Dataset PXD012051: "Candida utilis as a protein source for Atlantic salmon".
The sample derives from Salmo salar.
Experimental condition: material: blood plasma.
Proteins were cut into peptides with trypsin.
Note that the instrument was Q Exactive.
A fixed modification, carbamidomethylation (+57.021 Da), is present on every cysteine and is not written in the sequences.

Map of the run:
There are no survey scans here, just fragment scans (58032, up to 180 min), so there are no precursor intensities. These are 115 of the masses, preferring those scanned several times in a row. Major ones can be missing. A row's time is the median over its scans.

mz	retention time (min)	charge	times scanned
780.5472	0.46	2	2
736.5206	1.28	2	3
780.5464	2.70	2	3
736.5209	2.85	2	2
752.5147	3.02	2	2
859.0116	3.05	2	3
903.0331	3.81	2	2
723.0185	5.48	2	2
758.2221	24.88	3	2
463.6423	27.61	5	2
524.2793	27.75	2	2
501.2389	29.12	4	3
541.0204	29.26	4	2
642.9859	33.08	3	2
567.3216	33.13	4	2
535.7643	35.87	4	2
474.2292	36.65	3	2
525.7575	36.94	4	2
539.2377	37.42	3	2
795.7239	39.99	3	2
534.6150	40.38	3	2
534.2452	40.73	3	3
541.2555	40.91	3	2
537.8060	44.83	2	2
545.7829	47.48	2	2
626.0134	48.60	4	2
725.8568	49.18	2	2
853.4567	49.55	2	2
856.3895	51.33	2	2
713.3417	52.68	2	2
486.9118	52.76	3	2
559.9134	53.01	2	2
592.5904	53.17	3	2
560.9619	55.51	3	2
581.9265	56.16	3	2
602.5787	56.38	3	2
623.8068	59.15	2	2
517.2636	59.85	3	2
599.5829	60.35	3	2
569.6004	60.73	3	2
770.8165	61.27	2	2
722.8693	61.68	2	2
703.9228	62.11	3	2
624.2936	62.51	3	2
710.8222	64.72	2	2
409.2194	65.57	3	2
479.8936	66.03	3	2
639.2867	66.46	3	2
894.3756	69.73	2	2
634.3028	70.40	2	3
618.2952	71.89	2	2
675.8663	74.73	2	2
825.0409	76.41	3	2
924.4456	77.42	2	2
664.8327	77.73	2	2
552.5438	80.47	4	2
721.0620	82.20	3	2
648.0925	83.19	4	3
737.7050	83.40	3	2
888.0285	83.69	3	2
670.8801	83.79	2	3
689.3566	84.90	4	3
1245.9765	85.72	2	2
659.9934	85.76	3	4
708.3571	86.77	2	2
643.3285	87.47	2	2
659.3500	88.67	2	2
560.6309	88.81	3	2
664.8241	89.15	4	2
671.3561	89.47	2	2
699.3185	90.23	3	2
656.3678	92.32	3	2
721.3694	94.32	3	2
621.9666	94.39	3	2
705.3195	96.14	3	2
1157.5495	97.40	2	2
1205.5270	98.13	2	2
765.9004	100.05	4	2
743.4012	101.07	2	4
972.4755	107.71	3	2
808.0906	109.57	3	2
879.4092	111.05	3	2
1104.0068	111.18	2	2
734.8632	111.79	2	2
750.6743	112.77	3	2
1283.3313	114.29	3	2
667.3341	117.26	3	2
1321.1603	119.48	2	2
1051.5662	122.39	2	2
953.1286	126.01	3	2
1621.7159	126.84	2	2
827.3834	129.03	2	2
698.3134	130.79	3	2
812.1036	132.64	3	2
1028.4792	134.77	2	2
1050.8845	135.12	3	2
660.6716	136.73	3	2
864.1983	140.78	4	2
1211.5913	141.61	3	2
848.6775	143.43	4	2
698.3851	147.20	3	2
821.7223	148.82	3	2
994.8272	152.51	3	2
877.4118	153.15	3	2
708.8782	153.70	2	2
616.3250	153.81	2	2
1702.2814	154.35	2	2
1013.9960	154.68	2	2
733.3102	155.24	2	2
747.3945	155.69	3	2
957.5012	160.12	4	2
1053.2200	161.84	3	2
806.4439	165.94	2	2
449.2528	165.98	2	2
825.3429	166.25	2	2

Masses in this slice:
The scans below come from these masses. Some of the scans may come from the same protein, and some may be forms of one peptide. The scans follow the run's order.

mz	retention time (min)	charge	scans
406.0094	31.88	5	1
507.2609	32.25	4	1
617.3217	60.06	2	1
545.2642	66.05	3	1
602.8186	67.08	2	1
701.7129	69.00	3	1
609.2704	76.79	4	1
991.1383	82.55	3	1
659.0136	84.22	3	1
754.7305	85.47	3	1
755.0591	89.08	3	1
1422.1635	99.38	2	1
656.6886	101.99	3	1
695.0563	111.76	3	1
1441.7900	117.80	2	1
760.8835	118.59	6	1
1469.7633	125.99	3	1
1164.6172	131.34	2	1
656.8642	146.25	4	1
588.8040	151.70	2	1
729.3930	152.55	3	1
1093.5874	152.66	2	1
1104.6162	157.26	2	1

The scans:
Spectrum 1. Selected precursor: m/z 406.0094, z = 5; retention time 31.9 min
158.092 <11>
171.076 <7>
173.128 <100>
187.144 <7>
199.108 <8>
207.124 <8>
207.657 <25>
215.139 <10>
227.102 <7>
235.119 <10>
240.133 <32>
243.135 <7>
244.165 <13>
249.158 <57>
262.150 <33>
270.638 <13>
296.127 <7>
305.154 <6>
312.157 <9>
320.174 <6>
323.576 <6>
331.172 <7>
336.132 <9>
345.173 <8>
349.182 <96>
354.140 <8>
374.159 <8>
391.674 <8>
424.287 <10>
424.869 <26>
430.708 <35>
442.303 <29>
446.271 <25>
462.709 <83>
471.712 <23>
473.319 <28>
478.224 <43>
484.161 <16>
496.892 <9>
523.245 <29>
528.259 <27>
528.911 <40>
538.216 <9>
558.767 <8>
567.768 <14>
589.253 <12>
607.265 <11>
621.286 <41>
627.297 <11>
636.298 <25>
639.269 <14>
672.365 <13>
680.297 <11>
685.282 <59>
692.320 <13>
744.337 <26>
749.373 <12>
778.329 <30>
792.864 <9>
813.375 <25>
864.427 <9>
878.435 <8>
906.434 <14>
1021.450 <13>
Assignment: SIKLPSEHLDKGNEESSR
Est. probability: 99%
Alternative assignments: none
Source protein: Venom factor isoform X1 (LOC106592053, A0ABM3DZ83)
Annotated peaks:
- 158.092: y1-NH3
- 173.128: a2
- 262.150: y2
- 331.172: y3-H2O
- 336.132: int. SEH-H2O
- 349.182: y3
- 354.140: int. SEH
- 424.287: b4-H2O
- 442.303: b4
- 478.224: y4
- 528.911: y14(3+)
- 558.767: y10-H2O(2+)
- 567.768: y10(2+)
- 589.253: y5-H2O
- 607.265: y5
- 627.297: y11-H2O(2+)
- 636.298: y11(2+)
- 744.337: y13(2+)
- 778.329: y7
- 792.864: y14(2+)
- 1021.450: y9

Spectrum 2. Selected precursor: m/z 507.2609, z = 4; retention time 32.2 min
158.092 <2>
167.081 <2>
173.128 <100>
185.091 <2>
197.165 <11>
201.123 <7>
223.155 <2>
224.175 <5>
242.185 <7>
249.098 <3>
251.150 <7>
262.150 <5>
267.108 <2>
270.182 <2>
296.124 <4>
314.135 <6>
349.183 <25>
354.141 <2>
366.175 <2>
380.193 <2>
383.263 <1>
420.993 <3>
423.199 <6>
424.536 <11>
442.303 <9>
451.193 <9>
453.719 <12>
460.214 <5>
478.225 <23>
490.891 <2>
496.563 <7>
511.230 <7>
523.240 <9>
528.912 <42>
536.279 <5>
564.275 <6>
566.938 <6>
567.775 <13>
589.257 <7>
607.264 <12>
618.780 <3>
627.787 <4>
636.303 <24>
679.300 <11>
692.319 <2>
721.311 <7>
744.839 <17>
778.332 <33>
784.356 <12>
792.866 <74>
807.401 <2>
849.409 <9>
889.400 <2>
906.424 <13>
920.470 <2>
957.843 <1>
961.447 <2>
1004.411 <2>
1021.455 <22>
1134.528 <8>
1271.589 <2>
The same neutral mass as scan 1, in a different charge state and at about the same time. Recurring here: that scan's y4, y5, y7, y9, y10(2+), y11(2+), y14(2+) and y14(3+).
Assignment: SIKLPSEHLDKGNEESSR
Est. probability: 99%
Alternative assignments: none
Source protein: Venom factor isoform X1 (LOC106592053, A0ABM3DZ83)
Annotated peaks:
- 158.092: y1-NH3
- 167.081: int. PS-H2O
- 173.128: a2
- 185.091: int. PS
- 201.123: b2
- 223.155: int. HL-CO
- 242.185: int. IK
- 249.098: int. EH-H2O
- 251.150: int. HL
- 262.150: y2
- 267.108: int. EH
- 270.182: b5(2+)
- 296.124: int. PSE-H2O
- 314.135: int. PSE
- 349.183: y3
- 354.141: int. SEH
- 366.175: int. HLD
- 380.193: int. EHL
- 424.536: y11(3+)
- 442.303: b4
- 451.193: int. PSEH
- 453.719: y8(2+)
- 460.214: y4-H2O
- 478.225: y4
- 496.563: y13(3+)
- 511.230: y9(2+)
- 528.912: y14(3+)
- 564.275: int. PSEHL
- 567.775: y10(2+)
- 589.257: y5-H2O
- 607.264: y5
- 627.787: y11-NH3(2+)
- 636.303: y11(2+)
- 679.300: int. PSEHLD
- 721.311: y6
- 778.332: y7
- 784.356: y14-NH3(2+)
- 792.866: y14(2+)
- 849.409: y15(2+)
- 889.400: y8-NH3
- 906.424: y8
- 1021.455: y9
- 1134.528: y10
- 1271.589: y11

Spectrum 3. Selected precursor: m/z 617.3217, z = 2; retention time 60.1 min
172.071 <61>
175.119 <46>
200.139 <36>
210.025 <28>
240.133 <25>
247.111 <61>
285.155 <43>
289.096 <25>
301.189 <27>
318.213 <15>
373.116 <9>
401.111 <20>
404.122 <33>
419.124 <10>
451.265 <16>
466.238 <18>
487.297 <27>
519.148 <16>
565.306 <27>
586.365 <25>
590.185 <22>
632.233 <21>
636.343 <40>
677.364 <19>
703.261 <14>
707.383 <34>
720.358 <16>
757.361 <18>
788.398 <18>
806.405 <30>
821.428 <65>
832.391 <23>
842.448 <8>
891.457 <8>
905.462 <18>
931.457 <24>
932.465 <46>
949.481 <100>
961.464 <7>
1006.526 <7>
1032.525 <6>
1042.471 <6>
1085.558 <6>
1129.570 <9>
Assignment: NGIQNAANYLR
Est. probability: 99%
Alternative assignments: none
Source protein: Venom factor isoform X1 (LOC106592053, A0ABM3DZ83)
Annotated peaks:
- 172.071: b2
- 175.119: y1
- 285.155: b3
- 451.265: y3
- 565.306: y4
- 636.343: y5
- 707.383: y6
- 821.428: y7
- 932.465: y8-NH3
- 949.481: y8

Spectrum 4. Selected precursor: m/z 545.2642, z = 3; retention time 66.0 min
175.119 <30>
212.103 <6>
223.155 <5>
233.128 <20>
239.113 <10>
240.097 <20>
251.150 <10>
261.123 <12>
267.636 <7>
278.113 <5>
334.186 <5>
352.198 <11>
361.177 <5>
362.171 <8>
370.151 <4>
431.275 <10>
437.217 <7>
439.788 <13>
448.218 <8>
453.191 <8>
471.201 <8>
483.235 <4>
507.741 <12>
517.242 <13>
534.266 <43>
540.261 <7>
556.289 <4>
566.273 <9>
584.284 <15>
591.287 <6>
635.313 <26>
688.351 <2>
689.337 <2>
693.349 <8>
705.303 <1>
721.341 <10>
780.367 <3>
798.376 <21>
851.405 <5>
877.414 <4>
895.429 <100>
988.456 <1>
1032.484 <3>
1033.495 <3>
Assignment: QQMTLHPYTPFDR
Est. probability: 99%
Alternative assignments: none
Source protein: Venom factor isoform X1 (LOC106592053, A0ABM3DZ83)
Annotated peaks:
- 175.119: y1
- 223.155: int. LH-CO
- 233.128: int. PY-CO
- 239.113: b2-H2O
- 240.097: b2-NH3
- 251.150: int. LH
- 261.123: int. PY
- 267.636: y4(2+)
- 334.186: int. TLH-H2O
- 352.198: int. TLH
- 361.177: b6-H2O(2+)
- 362.171: int. PYT
- 370.151: b3-H2O
- 437.217: y3
- 448.218: y7(2+)
- 471.201: b4-H2O
- 483.235: int. MTLH
- 507.741: y8-H2O(2+)
- 517.242: y4-NH3
- 534.266: y4
- 584.284: b5-H2O
- 635.313: y5
- 689.337: y11(2+)
- 721.341: b6-H2O
- 780.367: y6-H2O
- 798.376: y6
- 877.414: y7-H2O
- 895.429: y7
- 1032.484: y8
- 1033.495: y8+i

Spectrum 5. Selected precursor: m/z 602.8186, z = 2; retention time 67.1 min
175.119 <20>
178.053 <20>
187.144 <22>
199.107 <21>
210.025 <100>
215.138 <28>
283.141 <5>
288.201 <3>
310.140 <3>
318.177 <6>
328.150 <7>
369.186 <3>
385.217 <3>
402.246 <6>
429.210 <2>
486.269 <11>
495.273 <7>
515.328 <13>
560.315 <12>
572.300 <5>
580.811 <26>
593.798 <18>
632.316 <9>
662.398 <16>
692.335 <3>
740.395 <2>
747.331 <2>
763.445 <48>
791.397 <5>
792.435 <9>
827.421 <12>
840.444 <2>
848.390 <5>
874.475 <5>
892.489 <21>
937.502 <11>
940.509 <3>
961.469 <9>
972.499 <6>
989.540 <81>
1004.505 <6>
Assignment: SQPETFINIR
Est. probability: 99%
Alternative assignments: none
Source protein: Venom factor isoform X1 (LOC106592053, A0ABM3DZ83)
Annotated peaks:
- 175.119: y1
- 288.201: y2
- 310.140: int. PET-H2O
- 328.150: int. PET
- 385.217: y3-NH3
- 402.246: y3
- 486.269: y8-H2O(2+)
- 495.273: y8(2+)
- 515.328: y4
- 662.398: y5
- 763.445: y6
- 874.475: y7-H2O
- 892.489: y7
- 989.540: y8

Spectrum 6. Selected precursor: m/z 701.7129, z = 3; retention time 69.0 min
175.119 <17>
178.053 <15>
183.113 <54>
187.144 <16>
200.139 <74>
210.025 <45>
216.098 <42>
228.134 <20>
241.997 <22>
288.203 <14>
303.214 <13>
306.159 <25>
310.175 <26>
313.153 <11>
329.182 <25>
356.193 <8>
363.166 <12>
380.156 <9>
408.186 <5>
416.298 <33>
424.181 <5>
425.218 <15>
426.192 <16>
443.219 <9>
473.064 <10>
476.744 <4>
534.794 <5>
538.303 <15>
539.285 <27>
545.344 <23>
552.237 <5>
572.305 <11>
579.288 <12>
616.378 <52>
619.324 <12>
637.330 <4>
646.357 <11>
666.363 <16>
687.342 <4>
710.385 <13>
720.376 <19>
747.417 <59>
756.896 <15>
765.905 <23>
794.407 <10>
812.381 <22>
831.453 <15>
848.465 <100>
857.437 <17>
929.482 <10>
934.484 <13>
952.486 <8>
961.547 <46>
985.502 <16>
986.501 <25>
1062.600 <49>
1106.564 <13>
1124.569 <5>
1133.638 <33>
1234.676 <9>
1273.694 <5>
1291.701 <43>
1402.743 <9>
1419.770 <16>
Assignment: QVTNLQQGTATLTMAEIRK
Est. probability: 99%
Alternative assignments: none
Source protein: Venom factor isoform X1 (LOC106592053, A0ABM3DZ83)
Annotated peaks:
- 200.139: a2
- 216.098: int. TN
- 228.134: b2
- 303.214: y2
- 329.182: b3
- 356.193: int. NLQ
- 416.298: y3
- 425.218: b4-H2O
- 443.219: b4
- 538.303: b5-H2O
- 539.285: b5-NH3
- 545.344: y4
- 616.378: y5
- 646.357: y12(2+)
- 666.363: b6-H2O
- 710.385: y13(2+)
- 747.417: y6
- 765.905: y14-NH3(2+)
- 794.407: b7-H2O
- 848.465: y7
- 952.486: b9-H2O
- 961.547: y8
- 1062.600: y9
- 1124.569: b11-H2O
- 1133.638: y10
- 1234.676: y11
- 1273.694: y12-H2O
- 1291.701: y12
- 1402.743: y13-NH3
- 1419.770: y13

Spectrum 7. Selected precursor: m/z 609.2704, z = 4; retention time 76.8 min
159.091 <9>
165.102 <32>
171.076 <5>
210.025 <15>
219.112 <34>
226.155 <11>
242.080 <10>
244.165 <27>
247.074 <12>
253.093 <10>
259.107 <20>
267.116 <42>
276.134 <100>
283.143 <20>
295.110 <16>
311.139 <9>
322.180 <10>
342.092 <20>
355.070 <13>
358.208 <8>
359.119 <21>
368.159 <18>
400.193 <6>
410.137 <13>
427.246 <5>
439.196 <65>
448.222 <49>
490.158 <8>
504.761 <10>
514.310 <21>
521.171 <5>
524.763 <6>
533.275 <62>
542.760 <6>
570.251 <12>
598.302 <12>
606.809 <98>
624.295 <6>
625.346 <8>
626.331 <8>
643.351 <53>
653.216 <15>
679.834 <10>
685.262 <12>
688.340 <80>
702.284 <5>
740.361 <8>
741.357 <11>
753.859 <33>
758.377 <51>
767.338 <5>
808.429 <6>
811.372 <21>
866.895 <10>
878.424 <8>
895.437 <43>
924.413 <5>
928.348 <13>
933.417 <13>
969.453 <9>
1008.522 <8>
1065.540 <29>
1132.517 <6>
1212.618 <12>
Assignment: FQYMDQDMYFGLHDERNPK
Est. probability: 99%
Alternative assignments: none
Source protein: Venom factor isoform X1 (LOC106592053, A0ABM3DZ83)
Annotated peaks:
- 226.155: y2-H2O
- 244.165: y2
- 247.074: int. MD
- 253.093: int. HD
- 259.107: b2-NH3
- 267.116: int. YM-CO
- 276.134: b2
- 283.143: int. YF-CO
- 295.110: int. YM
- 311.139: int. YF
- 322.180: y5(2+)
- 358.208: y3
- 359.119: int. DQD
- 368.159: int. YFG
- 400.193: int. ERN
- 410.137: int. YMD
- 439.196: b3
- 448.222: y7(2+)
- 490.158: int. MDQD
- 504.761: y8(2+)
- 514.310: y4
- 524.763: y9-NH3(2+)
- 533.275: y9(2+)
- 606.809: y10(2+)
- 625.346: y5-H2O
- 643.351: y5
- 685.262: b5
- 688.340: y11(2+)
- 740.361: y6-H2O
- 741.357: y6-NH3
- 753.859: y12(2+)
- 758.377: y6
- 811.372: y13(2+)
- 866.895: y14-NH3(2+)
- 895.437: y7
- 928.348: b7
- 1008.522: y8
- 1065.540: y9
- 1212.618: y10

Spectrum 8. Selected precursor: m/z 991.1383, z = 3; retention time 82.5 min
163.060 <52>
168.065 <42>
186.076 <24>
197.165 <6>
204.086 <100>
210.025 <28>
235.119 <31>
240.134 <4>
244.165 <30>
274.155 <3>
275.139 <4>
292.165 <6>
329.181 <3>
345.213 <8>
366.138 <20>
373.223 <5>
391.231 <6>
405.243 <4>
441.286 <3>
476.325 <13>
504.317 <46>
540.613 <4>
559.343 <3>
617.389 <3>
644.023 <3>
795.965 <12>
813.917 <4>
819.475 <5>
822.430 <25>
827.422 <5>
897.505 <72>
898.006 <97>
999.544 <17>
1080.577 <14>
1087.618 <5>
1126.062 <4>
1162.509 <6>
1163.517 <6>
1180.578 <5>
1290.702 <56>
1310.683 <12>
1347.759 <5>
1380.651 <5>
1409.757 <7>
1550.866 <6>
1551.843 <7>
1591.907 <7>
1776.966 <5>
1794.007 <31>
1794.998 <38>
Assignment: KYVLPAFN[Glycan:HexNAc2Hex6]VTLTPK picked at isotope +2
Est. probability: 90%
Alternative assignments: none
Source protein: Venom factor isoform X1 (LOC106592053, A0ABM3DZ83)
Annotated peaks:
- 168.065: ox HexNAc-2H2O
- 186.076: ox HexNAc-H2O
- 204.086: ox HexNAc
- 244.165: y2
- 274.155: b2-H2O
- 275.139: b2-NH3
- 292.165: b2
- 345.213: y3
- 366.138: ox HexHexNAc
- 373.223: b3-H2O
- 391.231: b3
- 476.325: a4
- 504.317: b4
- 559.343: y5
- 795.965: Y0(2+)
- 819.475: b7
- 897.505: Y1(2+)
- 898.006: Y1(2+)+i
- 1087.618: y10
- 1347.759: b12
- 1794.007: Y1
- 1794.998: Y1+i

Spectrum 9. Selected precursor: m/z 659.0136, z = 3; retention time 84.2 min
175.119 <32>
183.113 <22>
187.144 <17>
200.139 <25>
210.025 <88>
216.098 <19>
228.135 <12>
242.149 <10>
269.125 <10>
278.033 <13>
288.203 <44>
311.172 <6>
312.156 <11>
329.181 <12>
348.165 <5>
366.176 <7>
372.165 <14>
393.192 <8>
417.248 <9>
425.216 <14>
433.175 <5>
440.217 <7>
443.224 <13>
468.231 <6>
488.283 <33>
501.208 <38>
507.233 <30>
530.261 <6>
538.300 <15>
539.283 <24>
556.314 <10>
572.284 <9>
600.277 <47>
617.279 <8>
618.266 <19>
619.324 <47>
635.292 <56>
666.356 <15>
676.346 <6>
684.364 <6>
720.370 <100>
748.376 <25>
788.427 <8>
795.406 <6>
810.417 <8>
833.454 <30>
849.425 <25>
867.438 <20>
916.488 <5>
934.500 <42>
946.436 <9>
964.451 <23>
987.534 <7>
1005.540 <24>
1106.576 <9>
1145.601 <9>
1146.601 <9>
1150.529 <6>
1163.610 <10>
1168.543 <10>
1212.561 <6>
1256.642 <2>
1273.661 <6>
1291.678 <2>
Relative to scan 6, the neutral mass is about 128.10 Da lighter. Recurring here: that scan's b2, b3 and b4. Moved by the same mass: scan 6's y2 to 175.119 (y1 here), y3 to 288.203 (y2 here), y4 to 417.248 (y3 here), y5 to 488.283 (y4 here), y6 to 619.324 (y5 here).
Assignment: QVTNLQQGTATLTMAEIR
Est. probability: 99%
Alternative assignments: none
Source protein: Venom factor isoform X1 (LOC106592053, A0ABM3DZ83)
Annotated peaks:
- 175.119: y1
- 200.139: a2
- 216.098: int. TN
- 228.135: b2
- 242.149: int. LQ
- 288.203: y2
- 311.172: b3-H2O
- 312.156: b3-NH3
- 329.181: b3
- 417.248: y3
- 425.216: b4-H2O
- 433.175: int. TMAE
- 443.224: b4
- 488.283: y4
- 538.300: b5-H2O
- 539.283: b5-NH3
- 556.314: b5
- 619.324: y5
- 666.356: b6-H2O
- 684.364: b6
- 720.370: y6
- 795.406: b7-NH3
- 833.454: y7
- 916.488: y8-H2O
- 934.500: y8
- 987.534: y9-H2O
- 1005.540: y9
- 1106.576: y10
- 1145.601: y11-H2O
- 1146.601: y11-H2O+i
- 1163.610: y11
- 1273.661: y12-H2O
- 1291.678: y12
Further peaks fit a co-eluting peptide: AYHEVPLGFDTLQNSMR/3 at m/z 659.99, with b3 372.165, y3 393.192, b4 501.208, y4 507.233, b5 600.277, y5 635.292, y6 748.376, b7 810.417, y7 849.425, b8 867.438, y8 964.451, y10 1168.543

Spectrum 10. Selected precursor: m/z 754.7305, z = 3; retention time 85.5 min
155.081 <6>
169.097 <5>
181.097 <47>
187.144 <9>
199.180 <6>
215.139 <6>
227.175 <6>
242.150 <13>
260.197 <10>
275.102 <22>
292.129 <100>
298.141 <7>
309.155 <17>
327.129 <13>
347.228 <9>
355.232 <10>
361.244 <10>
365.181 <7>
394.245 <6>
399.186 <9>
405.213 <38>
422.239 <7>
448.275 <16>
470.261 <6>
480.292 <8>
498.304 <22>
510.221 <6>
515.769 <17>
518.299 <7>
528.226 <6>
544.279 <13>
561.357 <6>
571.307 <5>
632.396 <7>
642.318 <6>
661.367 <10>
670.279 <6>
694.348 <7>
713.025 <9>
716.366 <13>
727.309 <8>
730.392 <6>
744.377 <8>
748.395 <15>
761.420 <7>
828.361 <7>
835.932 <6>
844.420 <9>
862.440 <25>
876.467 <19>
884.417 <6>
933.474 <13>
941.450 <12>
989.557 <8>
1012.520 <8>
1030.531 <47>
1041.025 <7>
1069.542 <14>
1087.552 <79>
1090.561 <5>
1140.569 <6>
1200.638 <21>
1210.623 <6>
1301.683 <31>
Assignment: YQLLQDTVTLGPANSYHTLK
Est. probability: 99%
Alternative assignments: none
Source protein: Venom factor isoform X1 (LOC106592053, A0ABM3DZ83)
Annotated peaks:
- 155.081: int. GP
- 169.097: int. PA
- 187.144: int. TL-CO
- 199.180: int. LL-CO
- 215.139: int. TL
- 227.175: int. LL
- 242.150: int. QL
- 260.197: y2
- 275.102: b2-NH3
- 292.129: b2
- 355.232: int. QLL
- 361.244: y3
- 405.213: b3
- 470.261: int. LLQD
- 480.292: y4-H2O
- 498.304: y4
- 515.769: y9(2+)
- 518.299: b4
- 544.279: y10(2+)
- 661.367: y5
- 730.392: y6-H2O
- 748.395: y6
- 844.420: b7-H2O
- 933.474: y8
- 1012.520: y9-H2O
- 1030.531: y9
- 1069.542: y10-H2O
- 1087.552: y10
- 1200.638: y11
- 1301.683: y12

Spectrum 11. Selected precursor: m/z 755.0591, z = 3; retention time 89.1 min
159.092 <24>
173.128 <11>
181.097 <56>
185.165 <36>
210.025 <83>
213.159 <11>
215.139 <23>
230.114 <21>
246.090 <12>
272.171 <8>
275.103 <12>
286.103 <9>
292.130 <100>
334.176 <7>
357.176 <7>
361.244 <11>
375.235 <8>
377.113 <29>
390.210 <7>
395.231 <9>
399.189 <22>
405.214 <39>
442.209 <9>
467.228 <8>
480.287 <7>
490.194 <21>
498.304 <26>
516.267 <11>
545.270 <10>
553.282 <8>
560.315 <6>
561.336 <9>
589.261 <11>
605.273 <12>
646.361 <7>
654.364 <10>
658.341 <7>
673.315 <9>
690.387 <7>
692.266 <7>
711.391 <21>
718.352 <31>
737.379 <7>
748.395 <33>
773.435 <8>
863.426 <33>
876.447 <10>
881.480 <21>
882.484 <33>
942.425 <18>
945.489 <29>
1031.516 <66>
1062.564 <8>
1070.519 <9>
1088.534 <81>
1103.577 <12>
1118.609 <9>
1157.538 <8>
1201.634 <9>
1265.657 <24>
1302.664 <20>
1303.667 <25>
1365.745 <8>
Against scan 10, this peptide measures about 0.99 Da heavier. Recurring here: that scan's b2, b3, y3, y4 and y6. Shifted by that mass, divided by the ion's charge: scan 10's y9 to 1031.516, y9(2+) to 516.267, y10 to 1088.534, y11 to 1201.634, y12 to 1302.664.
Assignment: YQLLQDTVTLGPAN[Deamidated]SYHTLK
Est. probability: 99%
Alternative assignments: none
Source protein: Venom factor isoform X1 (LOC106592053, A0ABM3DZ83)
Annotated peaks:
- 275.103: b2-NH3
- 292.130: b2
- 357.176: int. LQD
- 361.244: y3
- 405.214: b3
- 480.287: y4-H2O
- 498.304: y4
- 516.267: y9(2+)
- 646.361: b5
- 748.395: y6
- 863.426: y7
- 1031.516: y9
- 1062.564: b9
- 1070.519: y10-H2O
- 1088.534: y10
- 1201.634: y11
- 1302.664: y12
- 1303.667: y12+i

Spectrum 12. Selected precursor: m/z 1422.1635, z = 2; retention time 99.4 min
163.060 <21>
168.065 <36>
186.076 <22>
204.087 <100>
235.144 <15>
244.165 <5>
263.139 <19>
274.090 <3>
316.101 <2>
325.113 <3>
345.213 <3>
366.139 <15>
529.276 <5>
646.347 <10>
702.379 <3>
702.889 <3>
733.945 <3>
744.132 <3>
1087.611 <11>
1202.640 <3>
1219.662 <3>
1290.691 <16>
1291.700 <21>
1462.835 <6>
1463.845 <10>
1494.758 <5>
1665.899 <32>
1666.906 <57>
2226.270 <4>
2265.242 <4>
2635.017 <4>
Assignment: YVLPAFN[Glycan:HexNAc2Hex6]VTLTPK picked at isotope +2
Est. probability: 90%
Alternative assignments: none
Source protein: Venom factor isoform X1 (LOC106592053, A0ABM3DZ83)
Annotated peaks:
- 168.065: ox HexNAc-2H2O
- 186.076: ox HexNAc-H2O
- 204.087: ox HexNAc
- 235.144: a2
- 244.165: y2
- 263.139: b2
- 345.213: y3
- 366.139: ox HexHexNAc
- 529.276: int. PAFNV
- 1087.611: y10
- 1202.640: b11-NH3
- 1219.662: b11
- 1462.835: Y0
- 1463.845: Y0+i
- 1665.899: Y1
- 1666.906: Y1+i

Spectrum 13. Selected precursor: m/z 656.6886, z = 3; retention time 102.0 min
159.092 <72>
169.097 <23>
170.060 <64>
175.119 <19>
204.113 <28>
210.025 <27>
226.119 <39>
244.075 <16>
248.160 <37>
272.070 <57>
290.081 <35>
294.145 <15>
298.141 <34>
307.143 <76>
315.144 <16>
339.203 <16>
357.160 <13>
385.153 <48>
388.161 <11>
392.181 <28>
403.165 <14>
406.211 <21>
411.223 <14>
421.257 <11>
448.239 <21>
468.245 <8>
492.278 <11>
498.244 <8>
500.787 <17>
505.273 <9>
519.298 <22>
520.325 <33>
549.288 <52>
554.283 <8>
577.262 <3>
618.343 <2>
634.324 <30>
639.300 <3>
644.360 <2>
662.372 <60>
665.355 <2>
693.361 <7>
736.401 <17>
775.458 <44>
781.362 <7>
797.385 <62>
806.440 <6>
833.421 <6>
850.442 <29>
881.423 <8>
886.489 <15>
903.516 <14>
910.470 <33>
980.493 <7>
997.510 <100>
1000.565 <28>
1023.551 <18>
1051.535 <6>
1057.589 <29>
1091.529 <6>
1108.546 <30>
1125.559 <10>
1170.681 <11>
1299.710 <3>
Assignment: AAINMPAELGPQIITAETK
Est. probability: 99%
Alternative assignments: none
Source protein: Venom factor isoform X1 (LOC106592053, A0ABM3DZ83)
Annotated peaks:
- 248.160: y2
- 298.141: int. PAE
- 339.203: int. PQI
- 411.223: int. PAEL
- 448.239: y4
- 468.245: int. PAELG
- 492.278: y9-NH3(2+)
- 500.787: y9(2+)
- 549.288: y5
- 644.360: y6-H2O
- 662.372: y6
- 775.458: y7
- 781.362: b8-NH3
- 886.489: y8-NH3
- 903.516: y8
- 1000.565: y9
- 1057.589: y10
- 1170.681: y11
- 1299.710: y12

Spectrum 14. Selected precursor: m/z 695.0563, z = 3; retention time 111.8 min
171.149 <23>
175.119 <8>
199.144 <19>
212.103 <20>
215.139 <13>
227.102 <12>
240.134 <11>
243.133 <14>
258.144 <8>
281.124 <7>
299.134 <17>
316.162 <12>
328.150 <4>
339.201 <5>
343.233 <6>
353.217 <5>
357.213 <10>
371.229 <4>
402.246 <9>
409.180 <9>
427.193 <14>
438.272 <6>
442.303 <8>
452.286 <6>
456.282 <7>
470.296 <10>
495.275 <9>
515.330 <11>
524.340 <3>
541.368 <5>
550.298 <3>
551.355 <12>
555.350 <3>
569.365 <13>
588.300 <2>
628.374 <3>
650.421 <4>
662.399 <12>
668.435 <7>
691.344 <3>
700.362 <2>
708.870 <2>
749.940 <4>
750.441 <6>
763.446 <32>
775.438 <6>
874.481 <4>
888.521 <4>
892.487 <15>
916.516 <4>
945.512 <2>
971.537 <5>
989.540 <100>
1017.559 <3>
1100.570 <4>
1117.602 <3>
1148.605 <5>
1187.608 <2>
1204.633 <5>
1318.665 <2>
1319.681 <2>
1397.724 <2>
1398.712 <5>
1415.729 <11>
Against scan 5, this peptide measures about 878.52 Da heavier. The peaks in common include that scan's y1, y3, y4, y5, y6, y7, y8 and y8(2+).
Assignment: VVLGSLVPNSQPETFINIR
Est. probability: 99%
Alternative assignments: none
Source protein: Venom factor isoform X1 (LOC106592053, A0ABM3DZ83)
Annotated peaks:
- 171.149: a2
- 175.119: y1
- 199.144: b2
- 212.103: int. PN
- 227.102: int. PE
- 240.134: int. LGS-H2O
- 258.144: int. LGS
- 281.124: int. PNS-H2O
- 299.134: int. PNS
- 328.150: int. PET
- 357.213: int. VLGS
- 371.229: int. LGSL
- 402.246: y3
- 427.193: int. PNSQ
- 438.272: b5-H2O
- 456.282: b5
- 495.275: y8(2+)
- 515.330: y4
- 541.368: a6
- 550.298: y9-H2O(2+)
- 551.355: b6-H2O
- 569.365: b6
- 588.300: int. PETFI
- 650.421: b7-H2O
- 662.399: y5
- 668.435: b7
- 763.446: y6
- 874.481: y7-H2O
- 892.487: y7
- 971.537: y8-H2O
- 989.540: y8
- 1100.570: y9-NH3
- 1117.602: y9
- 1187.608: y10-NH3
- 1204.633: y10
- 1318.665: y11
- 1397.724: y12-H2O
- 1398.712: y12-NH3
- 1415.729: y12

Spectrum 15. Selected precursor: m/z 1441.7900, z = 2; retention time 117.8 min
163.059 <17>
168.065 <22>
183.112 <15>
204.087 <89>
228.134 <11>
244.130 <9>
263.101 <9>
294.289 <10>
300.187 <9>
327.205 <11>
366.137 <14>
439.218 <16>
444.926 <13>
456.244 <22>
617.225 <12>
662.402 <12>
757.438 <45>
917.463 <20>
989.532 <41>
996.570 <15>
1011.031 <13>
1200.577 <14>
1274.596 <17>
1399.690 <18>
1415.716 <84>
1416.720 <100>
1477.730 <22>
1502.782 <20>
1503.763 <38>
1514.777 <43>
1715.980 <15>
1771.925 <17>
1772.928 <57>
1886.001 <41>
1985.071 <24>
Assignment: QVVEVDKVVLGSLVPNSQ[Deamidated]PETFINIR picked at isotope +1
Est. probability: 50%
Alternative assignments: QVVEVDKVVLGSLVPN[Deamidated]SQPETFINIR picked at isotope +1 (prob. 40%)
Source protein: Venom factor isoform X1 (LOC106592053, A0ABM3DZ83)
Annotated peaks for the leading candidate:
- 228.134: b2
- 327.205: b3
- 439.218: b4-NH3
- 456.244: b4
- 662.402: y5
- 989.532: y8
- 996.570: b9
- 1399.690: y12-NH3
- 1416.720: y12
- 1772.928: y16
- 1886.001: y17
- 1985.071: y18

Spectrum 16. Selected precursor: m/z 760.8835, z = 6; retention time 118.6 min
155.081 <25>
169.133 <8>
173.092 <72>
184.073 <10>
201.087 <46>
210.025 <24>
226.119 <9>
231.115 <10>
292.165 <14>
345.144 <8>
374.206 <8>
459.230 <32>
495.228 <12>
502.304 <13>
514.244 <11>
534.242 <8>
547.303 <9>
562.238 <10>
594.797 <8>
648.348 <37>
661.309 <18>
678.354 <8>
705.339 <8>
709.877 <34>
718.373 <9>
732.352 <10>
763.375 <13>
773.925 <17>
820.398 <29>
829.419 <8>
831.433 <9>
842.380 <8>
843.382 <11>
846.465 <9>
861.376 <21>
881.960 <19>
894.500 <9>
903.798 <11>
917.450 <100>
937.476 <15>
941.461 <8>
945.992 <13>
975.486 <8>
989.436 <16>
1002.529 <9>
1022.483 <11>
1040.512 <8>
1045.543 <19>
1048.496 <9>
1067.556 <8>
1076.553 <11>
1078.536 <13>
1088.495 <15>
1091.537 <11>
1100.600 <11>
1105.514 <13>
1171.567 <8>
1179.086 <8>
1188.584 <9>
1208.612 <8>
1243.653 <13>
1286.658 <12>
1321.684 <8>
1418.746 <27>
Assignment: AEFGGYHVAEQVVMVSFHSGYIFIQTDKPLYKPGDTVLCR picked at isotope +1
Est. probability: 85%
Alternative assignments: something unlisted (prob. 15%)
Source protein: Venom factor isoform X1 (LOC106592053, A0ABM3DZ83)
Annotated peaks:
- 155.081: int. PG
- 173.092: a2
- 201.087: b2
- 231.115: int. VM
- 292.165: int. YK
- 374.206: int. PLY
- 459.230: y8(2+)
- 502.304: int. IFIQ
- 547.303: y4
- 648.348: y5
- 709.877: y12(2+)
- 763.375: y6
- 773.925: y13(2+)
- 820.398: y7
- 831.433: y14(2+)
- 843.382: b8-H2O
- 861.376: b8
- 881.960: y15(2+)
- 917.450: y8
- 937.476: y16-NH3(2+)
- 945.992: y16(2+)
- 1002.529: y17(2+)
- 1045.543: y9
- 1067.556: y18-NH3(2+)
- 1208.612: y10
- 1321.684: y11
- 1418.746: y12

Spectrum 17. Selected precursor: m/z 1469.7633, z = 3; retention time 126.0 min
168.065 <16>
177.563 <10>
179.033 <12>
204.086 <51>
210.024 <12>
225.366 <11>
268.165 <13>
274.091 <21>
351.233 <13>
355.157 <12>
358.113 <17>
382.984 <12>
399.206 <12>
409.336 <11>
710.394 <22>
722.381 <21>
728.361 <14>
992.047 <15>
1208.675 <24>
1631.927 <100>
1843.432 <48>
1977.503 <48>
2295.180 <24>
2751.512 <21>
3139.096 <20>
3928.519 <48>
Assignment: YYKPGLPFDIMIQVGFQDGSPAHN[Deamidated]VPVQVSLLANPITSHR
Est. probability: 45%
Alternative assignments: something unlisted (prob. 55%)
Source protein: Venom factor isoform X1 (LOC106592053, A0ABM3DZ83), if the peptide is right
Annotated peaks:
- 268.165: int. PGL
- 399.206: y3
- 710.394: y6
- 722.381: b6
- 992.047: y18(2+)
- 1208.675: y11
- 1631.927: y15
- 1843.432: y34(2+)
- 2295.180: y22

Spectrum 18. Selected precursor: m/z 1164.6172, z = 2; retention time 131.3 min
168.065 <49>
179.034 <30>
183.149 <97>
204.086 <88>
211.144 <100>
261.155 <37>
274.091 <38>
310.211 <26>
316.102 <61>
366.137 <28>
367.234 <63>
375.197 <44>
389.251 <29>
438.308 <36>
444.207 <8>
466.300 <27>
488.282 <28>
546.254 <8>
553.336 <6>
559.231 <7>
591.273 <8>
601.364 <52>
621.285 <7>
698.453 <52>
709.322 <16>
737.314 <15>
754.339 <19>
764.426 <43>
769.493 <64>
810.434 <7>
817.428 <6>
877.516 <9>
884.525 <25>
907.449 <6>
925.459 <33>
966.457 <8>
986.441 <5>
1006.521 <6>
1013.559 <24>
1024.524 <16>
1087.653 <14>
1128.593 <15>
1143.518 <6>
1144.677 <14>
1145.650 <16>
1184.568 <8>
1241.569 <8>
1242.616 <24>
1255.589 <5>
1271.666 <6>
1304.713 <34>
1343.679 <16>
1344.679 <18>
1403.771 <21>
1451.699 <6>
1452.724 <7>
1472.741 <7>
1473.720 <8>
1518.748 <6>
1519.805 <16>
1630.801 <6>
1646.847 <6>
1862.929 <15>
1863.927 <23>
Assignment: PLVGVSEQDVCGPLLYLLNNK
Est. probability: 99%
Alternative assignments: none
Source protein: Venom factor isoform X1 (LOC106592053, A0ABM3DZ83)
Annotated peaks:
- 183.149: a2
- 211.144: b2
- 261.155: y2
- 310.211: b3
- 367.234: b4
- 375.197: y3
- 438.308: a5
- 444.207: int. VSEQ
- 466.300: b5
- 488.282: y4
- 553.336: b6
- 601.364: y5
- 764.426: y6
- 810.434: b8
- 877.516: y7
- 907.449: b9-H2O
- 925.459: b9
- 1006.521: b10-H2O
- 1024.524: b10
- 1087.653: y9
- 1144.677: y10
- 1184.568: b11
- 1241.569: b12
- 1304.713: y11
- 1403.771: y12
- 1451.699: b14
- 1646.847: y14
- 1862.929: y16
- 1863.927: y16+i

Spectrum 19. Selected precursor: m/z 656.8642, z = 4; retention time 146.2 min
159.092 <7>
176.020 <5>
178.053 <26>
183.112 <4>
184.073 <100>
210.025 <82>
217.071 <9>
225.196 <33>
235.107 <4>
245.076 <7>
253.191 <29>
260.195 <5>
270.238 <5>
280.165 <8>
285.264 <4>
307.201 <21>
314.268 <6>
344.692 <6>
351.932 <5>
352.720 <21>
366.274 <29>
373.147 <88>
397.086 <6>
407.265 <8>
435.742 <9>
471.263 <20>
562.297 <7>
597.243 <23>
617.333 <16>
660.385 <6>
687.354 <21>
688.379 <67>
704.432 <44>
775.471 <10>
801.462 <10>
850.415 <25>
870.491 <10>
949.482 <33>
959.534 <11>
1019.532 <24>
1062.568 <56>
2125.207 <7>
Assignment: RPYSLAISAYALSLVDEAPSLFLK
Est. probability: 90%
Alternative assignments: none
Source protein: Venom factor isoform X1 (LOC106592053, A0ABM3DZ83)
Annotated peaks:
- 260.195: y2
- 344.692: b6(2+)
- 352.720: y6(2+)
- 407.265: y3
- 435.742: b8-H2O(2+)
- 471.263: b9-H2O(2+)
- 617.333: b5
- 660.385: a6
- 688.379: b6
- 704.432: y6
- 775.471: y7
- 801.462: b7
- 870.491: b8-H2O
- 959.534: b9
- 1019.532: y9

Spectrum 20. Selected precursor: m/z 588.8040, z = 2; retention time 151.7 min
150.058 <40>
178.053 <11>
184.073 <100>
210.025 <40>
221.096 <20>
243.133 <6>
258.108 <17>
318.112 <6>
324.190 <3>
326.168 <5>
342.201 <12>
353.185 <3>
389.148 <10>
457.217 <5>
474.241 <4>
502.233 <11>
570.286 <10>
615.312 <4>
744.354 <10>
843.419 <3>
Assignment: AGEMLLEVLAM
Est. probability: 99%
Alternative assignments: none
Source protein: Venom factor isoform X1 (LOC106592053, A0ABM3DZ83)
Annotated peaks:
- 150.058: y1
- 221.096: y2
- 258.108: b3
- 318.112: int. GEM
- 324.190: int. LEV-H2O
- 342.201: int. LEV
- 389.148: b4
- 502.233: b5
- 615.312: b6
- 744.354: b7
- 843.419: b8

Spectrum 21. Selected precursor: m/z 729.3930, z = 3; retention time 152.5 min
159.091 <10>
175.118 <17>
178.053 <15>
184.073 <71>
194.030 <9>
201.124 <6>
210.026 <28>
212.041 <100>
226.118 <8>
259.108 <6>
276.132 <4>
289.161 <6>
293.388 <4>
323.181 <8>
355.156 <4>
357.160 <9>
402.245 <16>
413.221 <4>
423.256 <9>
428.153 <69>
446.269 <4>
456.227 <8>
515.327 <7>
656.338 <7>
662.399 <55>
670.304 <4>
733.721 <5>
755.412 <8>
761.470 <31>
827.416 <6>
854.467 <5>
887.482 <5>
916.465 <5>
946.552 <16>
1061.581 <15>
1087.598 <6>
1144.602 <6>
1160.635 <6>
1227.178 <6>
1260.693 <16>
Assignment: GDPGAMVSLVVVDNAVFLLNR
Est. probability: 90%
Alternative assignments: none
Source protein: Venom factor isoform X1 (LOC106592053, A0ABM3DZ83)
Annotated peaks:
- 175.118: y1
- 226.118: int. PGA
- 289.161: y2
- 357.160: int. PGAM
- 402.245: y3
- 456.227: int. PGAMV
- 515.327: y4
- 662.399: y5
- 761.470: y6
- 946.552: y8
- 1061.581: y9
- 1160.635: y10

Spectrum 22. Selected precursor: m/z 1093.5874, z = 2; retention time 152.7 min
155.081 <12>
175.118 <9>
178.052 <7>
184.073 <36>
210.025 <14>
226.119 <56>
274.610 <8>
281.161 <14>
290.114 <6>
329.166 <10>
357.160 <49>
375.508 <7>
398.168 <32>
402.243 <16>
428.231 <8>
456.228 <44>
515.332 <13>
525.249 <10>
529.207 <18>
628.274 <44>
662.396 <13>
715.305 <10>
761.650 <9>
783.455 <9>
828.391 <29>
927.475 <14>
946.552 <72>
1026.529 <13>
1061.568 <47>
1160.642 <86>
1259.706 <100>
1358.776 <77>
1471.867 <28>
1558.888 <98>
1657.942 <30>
The same neutral mass as scan 21, in a different charge state and at about the same time. Recurring here: that scan's y1, y3, y4, y5, y8, y9 and y10.
Assignment: GDPGAMVSLVVVDNAVFLLNR
Est. probability: 99%
Alternative assignments: none
Source protein: Venom factor isoform X1 (LOC106592053, A0ABM3DZ83)
Annotated peaks:
- 155.081: int. PG
- 175.118: y1
- 226.119: int. PGA
- 357.160: int. PGAM
- 398.168: b5
- 402.243: y3
- 456.228: int. PGAMV
- 515.332: y4
- 529.207: b6
- 628.274: b7
- 662.396: y5
- 715.305: b8
- 828.391: b9
- 946.552: y8
- 1026.529: b11
- 1061.568: y9
- 1160.642: y10
- 1259.706: y11
- 1358.776: y12
- 1471.867: y13
- 1558.888: y14
- 1657.942: y15

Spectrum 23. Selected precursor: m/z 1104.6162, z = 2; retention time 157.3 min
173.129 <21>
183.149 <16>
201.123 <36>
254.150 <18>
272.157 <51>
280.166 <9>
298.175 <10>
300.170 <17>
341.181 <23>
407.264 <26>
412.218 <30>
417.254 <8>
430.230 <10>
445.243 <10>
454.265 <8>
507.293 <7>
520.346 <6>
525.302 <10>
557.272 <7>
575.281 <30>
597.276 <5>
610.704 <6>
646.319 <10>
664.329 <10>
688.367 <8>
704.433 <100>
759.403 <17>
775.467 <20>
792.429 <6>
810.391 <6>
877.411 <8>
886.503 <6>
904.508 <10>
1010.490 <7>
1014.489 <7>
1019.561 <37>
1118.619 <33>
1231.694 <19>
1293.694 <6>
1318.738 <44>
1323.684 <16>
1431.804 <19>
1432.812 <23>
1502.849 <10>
Against scan 19, this peptide measures about 416.21 Da lighter. Shared peaks include that scan's y3, y6 and y7. Moved by the same mass: scan 19's b5 to 201.123 (b2 here).
Assignment: SLAISAYALSLVDEAPSLFLK
Est. probability: 99%
Alternative assignments: none
Source protein: Venom factor isoform X1 (LOC106592053, A0ABM3DZ83)
Annotated peaks:
- 173.129: a2
- 201.123: b2
- 254.150: b3-H2O
- 272.157: b3
- 280.166: int. PSL-H2O
- 298.175: int. PSL
- 407.264: y3
- 445.243: int. PSLF
- 454.265: b5-H2O
- 520.346: y4
- 525.302: b6-H2O
- 688.367: b7-H2O
- 704.433: y6
- 759.403: b8-H2O
- 775.467: y7
- 886.503: y8-H2O
- 904.508: y8
- 1118.619: y10
- 1231.694: y11
- 1318.738: y12
- 1431.804: y13
- 1432.812: y13+i
- 1502.849: y14

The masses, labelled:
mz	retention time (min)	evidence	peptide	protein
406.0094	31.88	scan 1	SIKLPSEHLDKGNEESSR	Venom factor isoform X1 (A0ABM3DZ83)
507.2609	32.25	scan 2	SIKLPSEHLDKGNEESSR	Venom factor isoform X1 (A0ABM3DZ83)
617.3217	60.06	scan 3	NGIQNAANYLR	Venom factor isoform X1 (A0ABM3DZ83)
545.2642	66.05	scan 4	QQMTLHPYTPFDR	Venom factor isoform X1 (A0ABM3DZ83)
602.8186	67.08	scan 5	SQPETFINIR	Venom factor isoform X1 (A0ABM3DZ83)
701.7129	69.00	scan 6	QVTNLQQGTATLTMAEIRK	Venom factor isoform X1 (A0ABM3DZ83)
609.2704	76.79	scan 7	FQYMDQDMYFGLHDERNPK	Venom factor isoform X1 (A0ABM3DZ83)
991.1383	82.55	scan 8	KYVLPAFN[Glycan:HexNAc2Hex6]VTLTPK picked at isotope +2	Venom factor isoform X1 (A0ABM3DZ83)
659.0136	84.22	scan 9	QVTNLQQGTATLTMAEIR	Venom factor isoform X1 (A0ABM3DZ83)
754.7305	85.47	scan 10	YQLLQDTVTLGPANSYHTLK	Venom factor isoform X1 (A0ABM3DZ83)
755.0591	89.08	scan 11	YQLLQDTVTLGPAN[Deamidated]SYHTLK	Venom factor isoform X1 (A0ABM3DZ83)
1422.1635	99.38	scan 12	YVLPAFN[Glycan:HexNAc2Hex6]VTLTPK picked at isotope +2	Venom factor isoform X1 (A0ABM3DZ83)
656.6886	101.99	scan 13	AAINMPAELGPQIITAETK	Venom factor isoform X1 (A0ABM3DZ83)
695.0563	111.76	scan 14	VVLGSLVPNSQPETFINIR	Venom factor isoform X1 (A0ABM3DZ83)
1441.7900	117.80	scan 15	QVVEVDKVVLGSLVPNSQ[Deamidated]PETFINIR picked at isotope +1 (uncertain)	Venom factor isoform X1 (A0ABM3DZ83)
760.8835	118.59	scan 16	AEFGGYHVAEQVVMVSFHSGYIFIQTDKPLYKPGDTVLCR picked at isotope +1	Venom factor isoform X1 (A0ABM3DZ83)
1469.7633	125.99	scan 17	YYKPGLPFDIMIQVGFQDGSPAHN[Deamidated]VPVQVSLLANPITSHR (only a guess)	Venom factor isoform X1 (A0ABM3DZ83), if the peptide is right
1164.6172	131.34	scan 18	PLVGVSEQDVCGPLLYLLNNK	Venom factor isoform X1 (A0ABM3DZ83)
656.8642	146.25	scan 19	RPYSLAISAYALSLVDEAPSLFLK	Venom factor isoform X1 (A0ABM3DZ83)
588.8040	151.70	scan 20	AGEMLLEVLAM	Venom factor isoform X1 (A0ABM3DZ83)
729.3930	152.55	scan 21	GDPGAMVSLVVVDNAVFLLNR	Venom factor isoform X1 (A0ABM3DZ83)
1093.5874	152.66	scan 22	GDPGAMVSLVVVDNAVFLLNR	Venom factor isoform X1 (A0ABM3DZ83)
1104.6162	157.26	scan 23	SLAISAYALSLVDEAPSLFLK	Venom factor isoform X1 (A0ABM3DZ83)

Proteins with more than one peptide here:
- Scans 1, 2, 3, 4, 5, 6, 7, 8, 9, 10, 11, 12, 13, 14, 15, 16, 18, 19, 20, 21, 22 and 23: 19 peptides of Venom factor isoform X1 (LOC106592053, A0ABM3DZ83). These scans cover residues 41-59, 109-146, 154-193, 270-283, 332-350, 446-464, 476-488, 625-645, 1007-1017, 1060-1085, 1193-1213, 1272-1282 and 1290-1313 of its 1774 residues. Scan 17 may belong here too.